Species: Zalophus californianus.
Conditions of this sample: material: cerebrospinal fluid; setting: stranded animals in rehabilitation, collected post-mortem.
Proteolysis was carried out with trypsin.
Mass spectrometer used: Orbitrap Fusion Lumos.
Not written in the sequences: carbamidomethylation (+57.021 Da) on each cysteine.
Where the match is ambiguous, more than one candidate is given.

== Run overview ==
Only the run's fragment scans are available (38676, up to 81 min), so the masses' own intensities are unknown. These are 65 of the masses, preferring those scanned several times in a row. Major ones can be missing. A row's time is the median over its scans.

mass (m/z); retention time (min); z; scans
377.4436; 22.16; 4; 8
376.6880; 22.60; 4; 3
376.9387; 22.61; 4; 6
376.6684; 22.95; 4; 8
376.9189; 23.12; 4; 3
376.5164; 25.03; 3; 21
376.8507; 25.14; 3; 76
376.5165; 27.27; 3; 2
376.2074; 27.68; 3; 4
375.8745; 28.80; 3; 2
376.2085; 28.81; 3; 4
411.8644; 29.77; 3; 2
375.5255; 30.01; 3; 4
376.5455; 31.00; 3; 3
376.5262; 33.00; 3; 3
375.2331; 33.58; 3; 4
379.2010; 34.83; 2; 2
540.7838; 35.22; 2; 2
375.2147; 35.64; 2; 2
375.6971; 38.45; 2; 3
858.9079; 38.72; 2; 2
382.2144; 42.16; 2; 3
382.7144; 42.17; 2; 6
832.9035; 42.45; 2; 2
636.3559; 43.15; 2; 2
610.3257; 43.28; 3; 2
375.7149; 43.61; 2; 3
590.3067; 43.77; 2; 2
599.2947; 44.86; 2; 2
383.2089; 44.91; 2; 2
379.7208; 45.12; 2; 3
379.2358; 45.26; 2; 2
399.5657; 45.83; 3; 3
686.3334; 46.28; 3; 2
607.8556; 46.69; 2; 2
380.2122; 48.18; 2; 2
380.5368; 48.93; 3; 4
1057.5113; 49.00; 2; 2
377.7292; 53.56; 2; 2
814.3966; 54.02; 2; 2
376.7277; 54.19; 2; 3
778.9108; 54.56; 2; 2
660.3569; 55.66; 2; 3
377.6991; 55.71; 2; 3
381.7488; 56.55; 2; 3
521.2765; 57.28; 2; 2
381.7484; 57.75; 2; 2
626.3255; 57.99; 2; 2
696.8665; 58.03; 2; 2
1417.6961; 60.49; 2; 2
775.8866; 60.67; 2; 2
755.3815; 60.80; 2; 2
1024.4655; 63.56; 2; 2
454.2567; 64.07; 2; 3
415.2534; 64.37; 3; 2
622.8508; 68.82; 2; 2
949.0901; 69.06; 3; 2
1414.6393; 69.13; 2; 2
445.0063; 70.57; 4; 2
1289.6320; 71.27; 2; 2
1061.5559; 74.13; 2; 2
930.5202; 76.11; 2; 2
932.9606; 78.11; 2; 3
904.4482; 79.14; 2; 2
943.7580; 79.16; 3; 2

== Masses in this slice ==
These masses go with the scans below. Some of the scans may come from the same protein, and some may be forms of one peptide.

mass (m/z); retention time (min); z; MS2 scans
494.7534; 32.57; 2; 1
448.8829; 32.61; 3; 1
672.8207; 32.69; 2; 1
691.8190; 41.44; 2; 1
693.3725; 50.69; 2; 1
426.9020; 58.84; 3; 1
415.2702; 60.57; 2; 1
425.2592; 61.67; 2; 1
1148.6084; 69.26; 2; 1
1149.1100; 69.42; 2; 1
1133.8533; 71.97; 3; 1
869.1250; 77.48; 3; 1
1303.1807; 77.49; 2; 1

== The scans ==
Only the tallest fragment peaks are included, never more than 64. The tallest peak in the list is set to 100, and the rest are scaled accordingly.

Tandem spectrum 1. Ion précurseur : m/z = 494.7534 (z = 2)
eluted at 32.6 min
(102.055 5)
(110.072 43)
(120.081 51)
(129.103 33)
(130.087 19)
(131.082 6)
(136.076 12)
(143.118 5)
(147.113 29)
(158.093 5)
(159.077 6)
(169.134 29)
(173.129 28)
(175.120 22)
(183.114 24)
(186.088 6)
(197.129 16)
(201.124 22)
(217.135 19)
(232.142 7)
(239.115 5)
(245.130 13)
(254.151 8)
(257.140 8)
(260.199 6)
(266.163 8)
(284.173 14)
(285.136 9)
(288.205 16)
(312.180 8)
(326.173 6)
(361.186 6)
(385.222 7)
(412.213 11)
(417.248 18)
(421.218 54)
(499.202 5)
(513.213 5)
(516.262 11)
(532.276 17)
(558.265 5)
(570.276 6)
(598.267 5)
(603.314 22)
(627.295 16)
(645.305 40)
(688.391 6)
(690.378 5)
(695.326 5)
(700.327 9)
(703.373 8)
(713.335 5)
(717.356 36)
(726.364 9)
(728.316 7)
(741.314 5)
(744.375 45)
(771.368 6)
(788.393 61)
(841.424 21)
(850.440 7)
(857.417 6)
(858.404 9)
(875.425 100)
Fragment matches:
  102.055 immonium E
  110.072 immonium H
  120.081 immonium F
  129.103 y1-18
  130.087 y1-17
  147.113 y1
  217.135 a2
  245.130 b2
  266.163 y2-18
  284.173 y2
  326.173 internal PVE
  385.222 y3
  412.213 y7-18^2
  421.218 y7^2
  499.202 internal EMTH
  516.262 y4
  558.265 internal PVEMT
  627.295 y5-18
  645.305 y5
  695.326 internal PVEMTH
  726.364 y6-18
  744.375 y6
  841.424 y7
Peptide call: FPVEMTHK
Estimated probability: 99%
Protein: Heparin cofactor 2 (SERPIND1, A0A6J2BGW6)
Probable second peptide in the scan: ISANADELR (2+, m/z 494.76): y1 175.120, b2 201.124, y2 288.205, y3 417.248, y4 532.276, y5 603.314, y6 717.356, y7 788.393, y8 875.425

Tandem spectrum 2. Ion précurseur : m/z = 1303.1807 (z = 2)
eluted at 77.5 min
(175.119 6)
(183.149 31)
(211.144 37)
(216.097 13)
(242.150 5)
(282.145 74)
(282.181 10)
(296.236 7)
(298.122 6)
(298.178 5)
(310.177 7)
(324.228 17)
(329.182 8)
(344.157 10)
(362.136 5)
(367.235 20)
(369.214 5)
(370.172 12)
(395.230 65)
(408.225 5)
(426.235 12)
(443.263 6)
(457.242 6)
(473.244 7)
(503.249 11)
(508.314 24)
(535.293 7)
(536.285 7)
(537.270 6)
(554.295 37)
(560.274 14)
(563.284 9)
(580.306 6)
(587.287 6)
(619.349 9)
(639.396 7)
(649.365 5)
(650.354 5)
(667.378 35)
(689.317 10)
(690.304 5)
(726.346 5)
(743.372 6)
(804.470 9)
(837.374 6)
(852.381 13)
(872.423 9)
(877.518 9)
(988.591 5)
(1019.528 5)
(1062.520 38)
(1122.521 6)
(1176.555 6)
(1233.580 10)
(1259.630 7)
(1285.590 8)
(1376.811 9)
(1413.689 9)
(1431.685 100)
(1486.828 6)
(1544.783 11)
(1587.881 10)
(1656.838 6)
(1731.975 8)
Fragment matches:
  183.149 internal PL-28
  211.144 internal PL
  216.097 internal SQ
  242.150 internal QI
  282.145 b3
  282.181 internal APL
  298.178 internal PLS
  310.177 y2
  324.228 internal PLL
  329.182 internal LSQ
  344.157 internal SQQ
  367.235 a4
  369.214 internal IPTG
  370.172 internal PTGN
  395.230 b4
  426.235 internal PLSQ
  457.242 internal LSQQ
  473.244 y3
  503.249 internal PLYE
  508.314 b5
  554.295 internal PLSQQ
  560.274 y4
  667.378 internal PLSQQI
  689.317 y5
  852.381 y6
  1062.520 y8
  1176.555 y9
  1233.580 y10
  1413.689 y12-18
  1431.685 y12
  1544.783 y13
Peptide call: (ac)-AAPLLPLSQQIPTGNPLYESYYK
Estimated probability: 99%
Protein: Epidermal growth factor receptor substrate 15-like 1 (EPS15L1, A0A6J2CCB9)

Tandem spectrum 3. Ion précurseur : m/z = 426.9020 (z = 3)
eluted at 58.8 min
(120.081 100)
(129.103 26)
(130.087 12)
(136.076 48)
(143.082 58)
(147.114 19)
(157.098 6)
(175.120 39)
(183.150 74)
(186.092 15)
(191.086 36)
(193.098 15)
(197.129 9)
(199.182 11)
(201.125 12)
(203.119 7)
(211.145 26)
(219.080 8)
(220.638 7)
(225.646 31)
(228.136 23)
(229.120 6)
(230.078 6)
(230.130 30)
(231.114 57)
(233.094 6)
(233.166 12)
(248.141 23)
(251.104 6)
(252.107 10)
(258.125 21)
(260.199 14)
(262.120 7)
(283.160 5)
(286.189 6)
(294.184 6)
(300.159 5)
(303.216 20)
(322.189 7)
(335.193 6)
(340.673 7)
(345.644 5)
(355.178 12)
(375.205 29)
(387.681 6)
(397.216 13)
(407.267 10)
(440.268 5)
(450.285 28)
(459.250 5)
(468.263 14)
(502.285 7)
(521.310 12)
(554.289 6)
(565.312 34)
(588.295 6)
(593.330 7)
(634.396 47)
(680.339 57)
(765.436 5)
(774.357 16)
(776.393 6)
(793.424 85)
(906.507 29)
Fragment matches:
  120.081 immonium F
  175.120 y1
  183.150 internal PI-28
  201.125 internal LD-28
  211.145 internal PI
  225.646 y3^2
  229.120 internal LD
  248.141 a2
  258.125 b2-18
  283.160 y4^2
  286.189 y2-17
  303.216 y2
  335.193 y8^3
  340.673 y5^2
  355.178 b3-18
  397.216 y6^2
  450.285 y3
  468.263 b4-18
  502.285 y8^2
  554.289 internal PILDD
  565.312 y4
  680.339 y5
  776.393 y6-17
  793.424 y6
  906.507 y7
Peptide call: QFPILDDFKR
Estimated probability: 99%
Protein: Heparin cofactor 2 (SERPIND1, A0A6J2BGW6)

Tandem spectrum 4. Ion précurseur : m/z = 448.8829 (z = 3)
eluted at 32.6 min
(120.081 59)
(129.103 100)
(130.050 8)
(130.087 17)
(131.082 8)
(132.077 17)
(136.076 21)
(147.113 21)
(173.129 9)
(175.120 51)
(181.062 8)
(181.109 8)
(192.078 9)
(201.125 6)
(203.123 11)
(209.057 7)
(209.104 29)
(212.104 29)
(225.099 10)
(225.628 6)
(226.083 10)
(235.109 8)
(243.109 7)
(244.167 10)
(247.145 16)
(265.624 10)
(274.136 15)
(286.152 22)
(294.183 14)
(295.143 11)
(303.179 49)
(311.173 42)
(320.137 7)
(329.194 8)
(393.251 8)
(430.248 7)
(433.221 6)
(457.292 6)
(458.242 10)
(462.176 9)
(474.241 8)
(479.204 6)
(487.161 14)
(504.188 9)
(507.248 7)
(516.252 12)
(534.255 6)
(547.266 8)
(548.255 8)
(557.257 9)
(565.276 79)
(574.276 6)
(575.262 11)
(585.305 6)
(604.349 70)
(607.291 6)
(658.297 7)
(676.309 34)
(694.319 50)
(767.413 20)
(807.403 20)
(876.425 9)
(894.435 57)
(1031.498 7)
Fragment matches:
  120.081 immonium F
  173.129 internal SL-28
  175.120 y1
  181.109 internal AH-28
  201.125 internal SL
  209.104 internal AH
  225.099 b2-18
  225.628 y3^2
  226.083 b2-17
  243.109 b2
  274.136 y4-18^2
  286.152 a3
  303.179 y2
  433.221 y3-17
  507.248 y8-18^2
  516.252 y8^2
  547.266 y4-18
  565.276 y4
  607.291 y10-17^2
  676.309 y5-18
  694.319 y5
  807.403 y6
  876.425 y7-18
  894.435 y7
  1031.498 y8
Peptide call: NQAHSLEDFQR
Estimated probability: 99%
Protein: 3-hydroxyacyl-CoA dehydrogenase type-2 (HSD17B10, A0A6J2E774)

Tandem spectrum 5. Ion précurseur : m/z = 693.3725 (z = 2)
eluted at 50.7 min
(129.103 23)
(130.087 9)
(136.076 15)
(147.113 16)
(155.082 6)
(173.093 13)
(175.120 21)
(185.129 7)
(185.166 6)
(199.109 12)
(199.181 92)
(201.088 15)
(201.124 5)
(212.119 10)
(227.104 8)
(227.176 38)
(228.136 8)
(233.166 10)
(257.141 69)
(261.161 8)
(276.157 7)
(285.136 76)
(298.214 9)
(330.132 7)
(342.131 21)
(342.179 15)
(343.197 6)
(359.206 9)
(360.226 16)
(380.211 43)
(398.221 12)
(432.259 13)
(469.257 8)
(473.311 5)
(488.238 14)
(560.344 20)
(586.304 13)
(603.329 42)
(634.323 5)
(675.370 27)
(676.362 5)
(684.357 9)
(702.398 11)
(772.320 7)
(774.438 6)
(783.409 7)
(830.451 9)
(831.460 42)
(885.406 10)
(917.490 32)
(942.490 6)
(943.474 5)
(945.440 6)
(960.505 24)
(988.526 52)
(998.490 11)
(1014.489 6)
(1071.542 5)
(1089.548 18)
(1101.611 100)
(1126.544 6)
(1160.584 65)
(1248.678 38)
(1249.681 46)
Fragment matches:
  175.120 y1
  185.129 internal LA
  228.136 internal QV
  233.166 internal FL-28
  257.141 a2
  261.161 internal FL
  285.136 b2
  342.179 y3-17
  359.206 y3
  380.211 b3-18
  398.221 b3
  469.257 b4
  586.304 y5-17
  603.329 y5
  684.357 b6
  702.398 y6
  830.451 y7
  917.490 y8
  988.526 y9
  1101.611 y10
  1248.678 y11
  1249.681 y11 M+1
Peptide call: HFLASQVPFPSR
Estimated probability: 99%
Protein: 3-hydroxyacyl-CoA dehydrogenase type-2 (HSD17B10, A0A6J2E774)
Probable second peptide in the scan: LIAEEGVDSLNVK (2+, m/z 693.88): y1 147.113, b2 227.176, b3 298.214, y3 360.226, y4 473.311, y5 560.344, y6 675.370, y7 774.438, y8 831.460, y9 960.505, y10 1089.548, y11 1160.584

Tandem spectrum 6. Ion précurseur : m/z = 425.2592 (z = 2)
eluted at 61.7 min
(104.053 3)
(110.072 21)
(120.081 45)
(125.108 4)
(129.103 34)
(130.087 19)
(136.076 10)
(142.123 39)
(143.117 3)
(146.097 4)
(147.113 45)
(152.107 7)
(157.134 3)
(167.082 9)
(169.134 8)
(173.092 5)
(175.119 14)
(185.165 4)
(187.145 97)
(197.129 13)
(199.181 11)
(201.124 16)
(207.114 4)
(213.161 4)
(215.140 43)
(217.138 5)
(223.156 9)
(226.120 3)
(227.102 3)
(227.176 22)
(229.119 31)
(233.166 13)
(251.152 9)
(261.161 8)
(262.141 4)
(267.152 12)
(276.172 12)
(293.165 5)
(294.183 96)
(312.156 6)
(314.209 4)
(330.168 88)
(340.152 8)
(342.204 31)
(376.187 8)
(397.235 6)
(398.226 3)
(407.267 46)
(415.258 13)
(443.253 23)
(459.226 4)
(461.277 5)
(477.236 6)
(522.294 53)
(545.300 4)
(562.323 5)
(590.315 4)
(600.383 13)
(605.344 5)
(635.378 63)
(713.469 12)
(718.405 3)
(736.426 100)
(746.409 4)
Fragment matches:
  120.081 immonium F
  129.103 y1-18
  130.087 y1-17
  147.113 y1
  187.145 a2
  197.129 b2-18
  201.124 internal ID-28
  215.140 b2
  229.119 internal ID
  233.166 internal LF-28
  261.161 internal LF
  276.172 y2-18
  294.183 y2
  312.156 internal TID-18
  330.168 internal TID
  342.204 internal IDL
  376.187 internal DLF
  407.267 y3
  415.258 a4
  443.253 b4
  522.294 y4
  635.378 y5
  736.426 y6
Peptide call: ITIDLFK
Estimated probability: 99%
Protein: Heparin cofactor 2 (SERPIND1, A0A6J2BGW6)

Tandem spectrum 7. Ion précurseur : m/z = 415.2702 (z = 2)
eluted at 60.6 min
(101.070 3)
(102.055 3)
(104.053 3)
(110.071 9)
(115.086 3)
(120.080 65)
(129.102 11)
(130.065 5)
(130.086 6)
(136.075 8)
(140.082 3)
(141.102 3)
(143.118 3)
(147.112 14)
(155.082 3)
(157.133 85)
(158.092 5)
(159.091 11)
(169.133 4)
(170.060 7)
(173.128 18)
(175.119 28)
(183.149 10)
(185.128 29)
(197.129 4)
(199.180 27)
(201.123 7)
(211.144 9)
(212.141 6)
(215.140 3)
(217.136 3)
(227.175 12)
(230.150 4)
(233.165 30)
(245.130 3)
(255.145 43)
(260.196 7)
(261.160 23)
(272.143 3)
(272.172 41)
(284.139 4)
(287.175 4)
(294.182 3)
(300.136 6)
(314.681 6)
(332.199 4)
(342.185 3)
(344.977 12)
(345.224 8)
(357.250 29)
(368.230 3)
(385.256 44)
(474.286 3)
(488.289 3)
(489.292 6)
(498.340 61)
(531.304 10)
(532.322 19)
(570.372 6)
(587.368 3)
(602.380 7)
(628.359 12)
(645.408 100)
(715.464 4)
Fragment matches:
  120.080 immonium F
  157.133 a2
  158.092 y1-17
  175.119 y1
  183.149 internal IP-28
  185.128 b2
  199.180 internal LI-28
  211.144 internal IP
  227.175 internal LI
  233.165 internal LF-28
  255.145 y2-17
  261.160 internal LF
  272.172 y2
  332.199 b3
  368.230 y3-17
  385.256 y3
  498.340 y4
  645.408 y5
Peptide call: ALFLIPR
Estimated probability: 55%
Alternative assignments: ALLFIPR (20%); none of these (25%)
Protein: non-specific serine/threonine protein kinase (MINK1, A0A6P9FHP5), if the peptide is right

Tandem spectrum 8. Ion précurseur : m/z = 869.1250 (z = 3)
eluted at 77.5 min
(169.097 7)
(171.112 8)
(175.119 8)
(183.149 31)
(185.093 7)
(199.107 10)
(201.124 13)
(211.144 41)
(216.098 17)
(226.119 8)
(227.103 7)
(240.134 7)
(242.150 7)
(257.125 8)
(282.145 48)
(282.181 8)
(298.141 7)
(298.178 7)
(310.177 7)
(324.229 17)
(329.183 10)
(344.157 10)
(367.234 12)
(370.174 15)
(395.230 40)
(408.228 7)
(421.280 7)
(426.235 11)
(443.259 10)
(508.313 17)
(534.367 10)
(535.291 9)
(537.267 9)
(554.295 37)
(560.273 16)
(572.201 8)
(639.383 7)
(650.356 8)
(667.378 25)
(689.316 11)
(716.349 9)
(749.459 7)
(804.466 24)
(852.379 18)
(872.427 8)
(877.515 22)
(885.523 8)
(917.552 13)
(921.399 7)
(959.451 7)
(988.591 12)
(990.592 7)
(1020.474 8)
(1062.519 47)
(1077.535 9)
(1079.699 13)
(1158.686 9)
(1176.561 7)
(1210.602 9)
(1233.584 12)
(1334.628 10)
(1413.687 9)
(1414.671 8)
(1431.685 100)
The same neutral mass as scan 2, at another charge and at about the same time. Shared peaks include scan 2's y2, y4, y5, y6, y8, y9, y10 and y12.
Fragment matches:
  185.093 b2
  282.145 b3
  282.181 internal APL
  298.178 internal PLS
  310.177 y2
  324.229 internal PLL
  329.183 internal LSQ
  344.157 internal SQQ
  367.234 a4
  370.174 internal PTGN
  395.230 b4
  421.280 internal PLLP
  426.235 internal PLSQ
  508.313 b5
  534.367 internal PLLPL
  554.295 internal PLSQQ
  560.273 y4
  667.378 internal PLSQQI
  689.316 y5
  716.349 y12^2
  852.379 y6
  1062.519 y8
  1176.561 y9
  1233.584 y10
  1334.628 y11
  1431.685 y12
Peptide call: (ac)-AAPLLPLSQQIPTGNPLYESYYK
Estimated probability: 99%
Protein: Epidermal growth factor receptor substrate 15-like 1 (EPS15L1, A0A6J2CCB9)

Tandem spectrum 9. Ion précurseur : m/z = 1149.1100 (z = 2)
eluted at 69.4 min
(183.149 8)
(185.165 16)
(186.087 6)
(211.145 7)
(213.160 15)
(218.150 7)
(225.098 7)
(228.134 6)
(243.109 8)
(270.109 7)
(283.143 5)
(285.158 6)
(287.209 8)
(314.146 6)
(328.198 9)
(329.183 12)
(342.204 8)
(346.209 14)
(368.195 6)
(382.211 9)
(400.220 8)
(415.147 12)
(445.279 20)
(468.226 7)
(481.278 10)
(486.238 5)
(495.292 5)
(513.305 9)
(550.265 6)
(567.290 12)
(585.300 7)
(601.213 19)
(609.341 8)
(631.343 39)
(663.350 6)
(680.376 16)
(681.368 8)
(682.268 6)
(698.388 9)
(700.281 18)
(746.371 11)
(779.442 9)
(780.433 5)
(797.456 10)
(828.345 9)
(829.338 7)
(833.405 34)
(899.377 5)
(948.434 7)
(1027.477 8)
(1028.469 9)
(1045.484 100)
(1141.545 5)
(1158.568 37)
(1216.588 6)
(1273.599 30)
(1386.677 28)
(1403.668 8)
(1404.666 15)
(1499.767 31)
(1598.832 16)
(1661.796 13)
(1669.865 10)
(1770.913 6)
Fragment matches:
  183.149 internal LP-28
  185.165 a2
  186.087 internal GQ
  211.145 internal LP
  213.160 b2
  218.150 y2
  228.134 internal VQ
  243.109 internal GQG
  285.158 internal VGQ
  314.146 internal GQGA
  328.198 y3-18
  329.183 y3-17
  342.204 internal LLD
  346.209 y3
  415.147 internal PDSD
  445.279 y4
  601.213 internal PDSDGE
  609.341 b7-18
  631.343 y6
  680.376 b8-18
  681.368 b8-17
  698.388 b8
  746.371 y7
  779.442 b9-18
  780.433 b9-17
  797.456 b9
  833.405 y8
  948.434 y9
  1027.477 y10-18
  1028.469 y10-17
  1045.484 y10
  1141.545 y11-17
  1158.568 y11
  1273.599 y12
  1386.677 y13
  1499.767 y14
  1598.832 y15
  1669.865 y16
  1770.913 y17
Peptide call: LVGQGATAVLLDLPDSDGEVQAK via the M+1 peak
Estimated probability: 99%
Protein: 3-hydroxyacyl-CoA dehydrogenase type-2 (HSD17B10, A0A6J2E774)

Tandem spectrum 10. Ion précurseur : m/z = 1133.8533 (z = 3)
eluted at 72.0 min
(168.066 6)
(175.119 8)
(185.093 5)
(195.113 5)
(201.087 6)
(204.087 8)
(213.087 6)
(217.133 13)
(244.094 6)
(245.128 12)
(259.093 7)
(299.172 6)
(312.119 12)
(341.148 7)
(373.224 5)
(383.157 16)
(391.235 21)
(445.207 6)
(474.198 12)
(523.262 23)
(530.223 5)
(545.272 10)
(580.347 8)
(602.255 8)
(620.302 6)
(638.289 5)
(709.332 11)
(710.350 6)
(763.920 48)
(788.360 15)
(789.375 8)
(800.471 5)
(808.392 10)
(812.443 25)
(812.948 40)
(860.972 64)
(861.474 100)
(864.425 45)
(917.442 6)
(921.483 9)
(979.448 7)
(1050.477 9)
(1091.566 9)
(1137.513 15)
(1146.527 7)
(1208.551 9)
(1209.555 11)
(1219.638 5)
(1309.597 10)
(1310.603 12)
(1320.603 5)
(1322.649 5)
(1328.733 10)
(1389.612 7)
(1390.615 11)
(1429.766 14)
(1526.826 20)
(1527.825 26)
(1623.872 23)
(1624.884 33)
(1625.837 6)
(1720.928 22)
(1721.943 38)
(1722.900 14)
Fragment matches:
  244.094 b3
  341.148 b4
  373.224 y3-18
  391.235 y3
  545.272 y5-18
  620.302 y6
  788.360 b8
  864.425 y8
  979.448 y9
  1050.477 y10
  1137.513 y11
  1208.551 y12
  1209.555 y12 M+1
  1309.597 y13
  1310.603 y13 M+1
  1389.612 b13
  1390.615 b13 M+1
Peptide call: GADPFKGDPFQNDPFAEQQTASADPFGGDPFK via the M+1 peak
Estimated probability: 85%
Alternative assignments: none of these (15%)
Protein: Epidermal growth factor receptor substrate 15-like 1 (EPS15L1, A0A6J2CCB9)

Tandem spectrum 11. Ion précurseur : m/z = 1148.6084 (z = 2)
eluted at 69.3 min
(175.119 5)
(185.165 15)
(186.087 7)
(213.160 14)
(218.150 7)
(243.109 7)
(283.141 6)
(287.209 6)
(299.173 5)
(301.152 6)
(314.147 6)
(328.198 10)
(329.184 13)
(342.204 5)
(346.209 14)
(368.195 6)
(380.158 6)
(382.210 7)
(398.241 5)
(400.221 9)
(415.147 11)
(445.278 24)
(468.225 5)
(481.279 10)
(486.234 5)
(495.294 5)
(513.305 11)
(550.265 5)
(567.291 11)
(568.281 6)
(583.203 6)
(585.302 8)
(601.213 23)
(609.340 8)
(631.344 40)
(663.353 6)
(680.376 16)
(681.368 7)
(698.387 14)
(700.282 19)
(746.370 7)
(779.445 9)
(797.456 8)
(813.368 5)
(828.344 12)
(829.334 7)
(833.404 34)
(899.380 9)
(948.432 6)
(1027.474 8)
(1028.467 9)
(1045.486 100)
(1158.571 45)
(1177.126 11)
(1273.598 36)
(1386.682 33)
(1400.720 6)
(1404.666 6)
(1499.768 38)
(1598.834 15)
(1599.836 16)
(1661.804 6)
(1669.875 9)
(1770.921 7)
Fragment matches:
  185.165 a2
  186.087 internal GQ
  213.160 b2
  218.150 y2
  243.109 internal GQG
  299.173 internal VQA
  301.152 internal GATA
  314.147 internal GQGA
  328.198 y3-18
  329.184 y3-17
  342.204 internal LLD
  346.209 y3
  398.241 b4
  415.147 internal PDSD
  445.278 y4
  601.213 internal PDSDGE
  609.340 b7-18
  631.344 y6
  680.376 b8-18
  698.387 b8
  746.370 y7
  779.445 b9-18
  797.456 b9
  833.404 y8
  948.432 y9
  1027.474 y10-18
  1028.467 y10-17
  1045.486 y10
  1158.571 y11
  1273.598 y12
  1386.682 y13
  1499.768 y14
  1598.834 y15
  1599.836 y15 M+1
  1669.875 y16
  1770.921 y17
Peptide call: LVGQGATAVLLDLPDSDGEVQAK
Estimated probability: 99%
Protein: 3-hydroxyacyl-CoA dehydrogenase type-2 (HSD17B10, A0A6J2E774)

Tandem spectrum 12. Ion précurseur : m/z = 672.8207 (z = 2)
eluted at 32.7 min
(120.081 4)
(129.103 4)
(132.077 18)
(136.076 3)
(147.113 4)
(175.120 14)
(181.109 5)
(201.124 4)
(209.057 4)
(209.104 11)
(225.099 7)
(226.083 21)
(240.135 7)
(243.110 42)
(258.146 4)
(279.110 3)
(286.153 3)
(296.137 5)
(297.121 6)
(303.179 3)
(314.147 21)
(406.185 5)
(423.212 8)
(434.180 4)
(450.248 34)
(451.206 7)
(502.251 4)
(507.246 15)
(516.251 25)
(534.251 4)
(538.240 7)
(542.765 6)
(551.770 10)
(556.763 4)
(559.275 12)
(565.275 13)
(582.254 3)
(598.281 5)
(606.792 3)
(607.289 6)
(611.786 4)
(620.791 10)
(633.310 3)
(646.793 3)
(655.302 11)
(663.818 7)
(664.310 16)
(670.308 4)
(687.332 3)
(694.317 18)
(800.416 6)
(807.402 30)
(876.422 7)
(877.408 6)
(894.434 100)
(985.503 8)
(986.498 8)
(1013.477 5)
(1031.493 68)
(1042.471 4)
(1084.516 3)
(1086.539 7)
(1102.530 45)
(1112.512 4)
Same neutral mass as scan 4, in a different charge state and at about the same time. Shared peaks include scan 4's y1, y2, y4, y5, y6, y7, y8 and y8^2.
Fragment matches:
  120.081 immonium F
  175.120 y1
  181.109 internal AH-28
  201.124 internal SL
  209.104 internal AH
  225.099 b2-18
  226.083 b2-17
  243.110 b2
  286.153 a3
  296.137 b3-18
  297.121 b3-17
  303.179 y2
  314.147 b3
  423.212 a4
  434.180 b4-17
  450.248 y3
  451.206 b4
  507.246 y8-18^2
  516.251 y8^2
  538.240 b5
  542.765 y9-18^2
  551.770 y9^2
  565.275 y4
  606.792 y10-18^2
  607.289 y10-17^2
  633.310 b6-18
  663.818 parent-18^2
  664.310 parent-17^2
  694.317 y5
  807.402 y6
  876.422 y7-18
  877.408 y7-17
  894.434 y7
  1013.477 y8-18
  1031.493 y8
  1042.471 b9
  1084.516 y9-18
  1102.530 y9
Peptide call: NQAHSLEDFQR
Estimated probability: 99%
Protein: 3-hydroxyacyl-CoA dehydrogenase type-2 (HSD17B10, A0A6J2E774)
Probable second peptide in the scan: GTVTGQLQGPEEK (2+, m/z 672.35): y1 147.113, b3 258.146, y4 502.251, y5 559.275, y6 687.332, y7 800.416, y9 985.503

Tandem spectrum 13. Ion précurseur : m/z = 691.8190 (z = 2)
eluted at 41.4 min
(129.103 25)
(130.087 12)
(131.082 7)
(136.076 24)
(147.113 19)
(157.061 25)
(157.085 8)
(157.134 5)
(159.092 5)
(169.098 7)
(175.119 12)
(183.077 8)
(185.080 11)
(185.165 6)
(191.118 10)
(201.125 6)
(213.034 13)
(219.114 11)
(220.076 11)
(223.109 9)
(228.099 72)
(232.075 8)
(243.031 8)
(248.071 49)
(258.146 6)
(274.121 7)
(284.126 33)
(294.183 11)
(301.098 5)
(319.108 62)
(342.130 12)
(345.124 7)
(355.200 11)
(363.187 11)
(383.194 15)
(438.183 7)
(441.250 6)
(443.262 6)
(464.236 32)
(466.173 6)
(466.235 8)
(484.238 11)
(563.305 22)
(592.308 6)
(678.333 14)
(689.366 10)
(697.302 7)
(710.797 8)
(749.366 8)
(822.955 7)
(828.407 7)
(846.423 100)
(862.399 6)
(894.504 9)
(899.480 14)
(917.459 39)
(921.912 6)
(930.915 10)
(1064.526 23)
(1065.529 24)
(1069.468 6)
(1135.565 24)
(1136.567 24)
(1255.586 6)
Fragment matches:
  129.103 y1-18
  130.087 y1-17
  147.113 y1
  169.098 internal AP
  191.118 internal AF-28
  201.125 internal VT
  219.114 internal AF
  220.076 a2
  232.075 internal CA
  248.071 b2
  258.146 y2-18
  284.126 internal PAD
  301.098 b3-18
  319.108 b3
  363.187 y3
  383.194 internal PADV
  438.183 a4
  464.236 y4
  466.173 b4
  484.238 internal PADVT
  563.305 y5
  678.333 y6
  749.366 y7
  828.407 y8-18
  846.423 y8
  917.459 y9
  1064.526 y10
  1065.529 y10 M+1
  1135.565 y11
  1136.567 y11 M+1
Peptide call: SCAFAPADVTSEK
Estimated probability: 99%
Protein: 3-hydroxyacyl-CoA dehydrogenase type-2 (HSD17B10, A0A6J2E774)

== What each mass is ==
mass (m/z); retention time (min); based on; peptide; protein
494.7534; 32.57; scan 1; FPVEMTHK; SERPIND1
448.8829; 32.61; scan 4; NQAHSLEDFQR; HSD17B10
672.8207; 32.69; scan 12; NQAHSLEDFQR; HSD17B10
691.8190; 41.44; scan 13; SCAFAPADVTSEK; HSD17B10
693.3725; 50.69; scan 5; HFLASQVPFPSR; HSD17B10
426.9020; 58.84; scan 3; QFPILDDFKR; SERPIND1
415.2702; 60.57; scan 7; ALFLIPR (uncertain); MINK1, if the peptide is right
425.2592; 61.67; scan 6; ITIDLFK; SERPIND1
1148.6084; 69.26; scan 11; LVGQGATAVLLDLPDSDGEVQAK; HSD17B10
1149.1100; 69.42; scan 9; LVGQGATAVLLDLPDSDGEVQAK via the M+1 peak; HSD17B10
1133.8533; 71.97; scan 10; GADPFKGDPFQNDPFAEQQTASADPFGGDPFK via the M+1 peak; EPS15L1
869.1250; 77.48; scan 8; (ac)-AAPLLPLSQQIPTGNPLYESYYK; EPS15L1
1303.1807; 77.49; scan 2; (ac)-AAPLLPLSQQIPTGNPLYESYYK; EPS15L1

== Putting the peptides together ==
- Scans 1, 3 and 6: 3 peptides of Heparin cofactor 2 (SERPIND1, A0A6J2BGW6). These scans cover residues 226-235, 300-307 and 429-435 of its 496 residues.
- Scans 2, 8 and 10: 2 peptides of Epidermal growth factor receptor substrate 15-like 1 (EPS15L1, A0A6J2CCB9). These scans cover residues 2-24 and 635-666 of its 928 residues.
- Scans 4, 5, 9, 11, 12 and 13: 4 peptides of 3-hydroxyacyl-CoA dehydrogenase type-2 (HSD17B10, A0A6J2E774). These scans cover residues 30-52, 57-69, 106-116 and 215-226 of its 261 residues.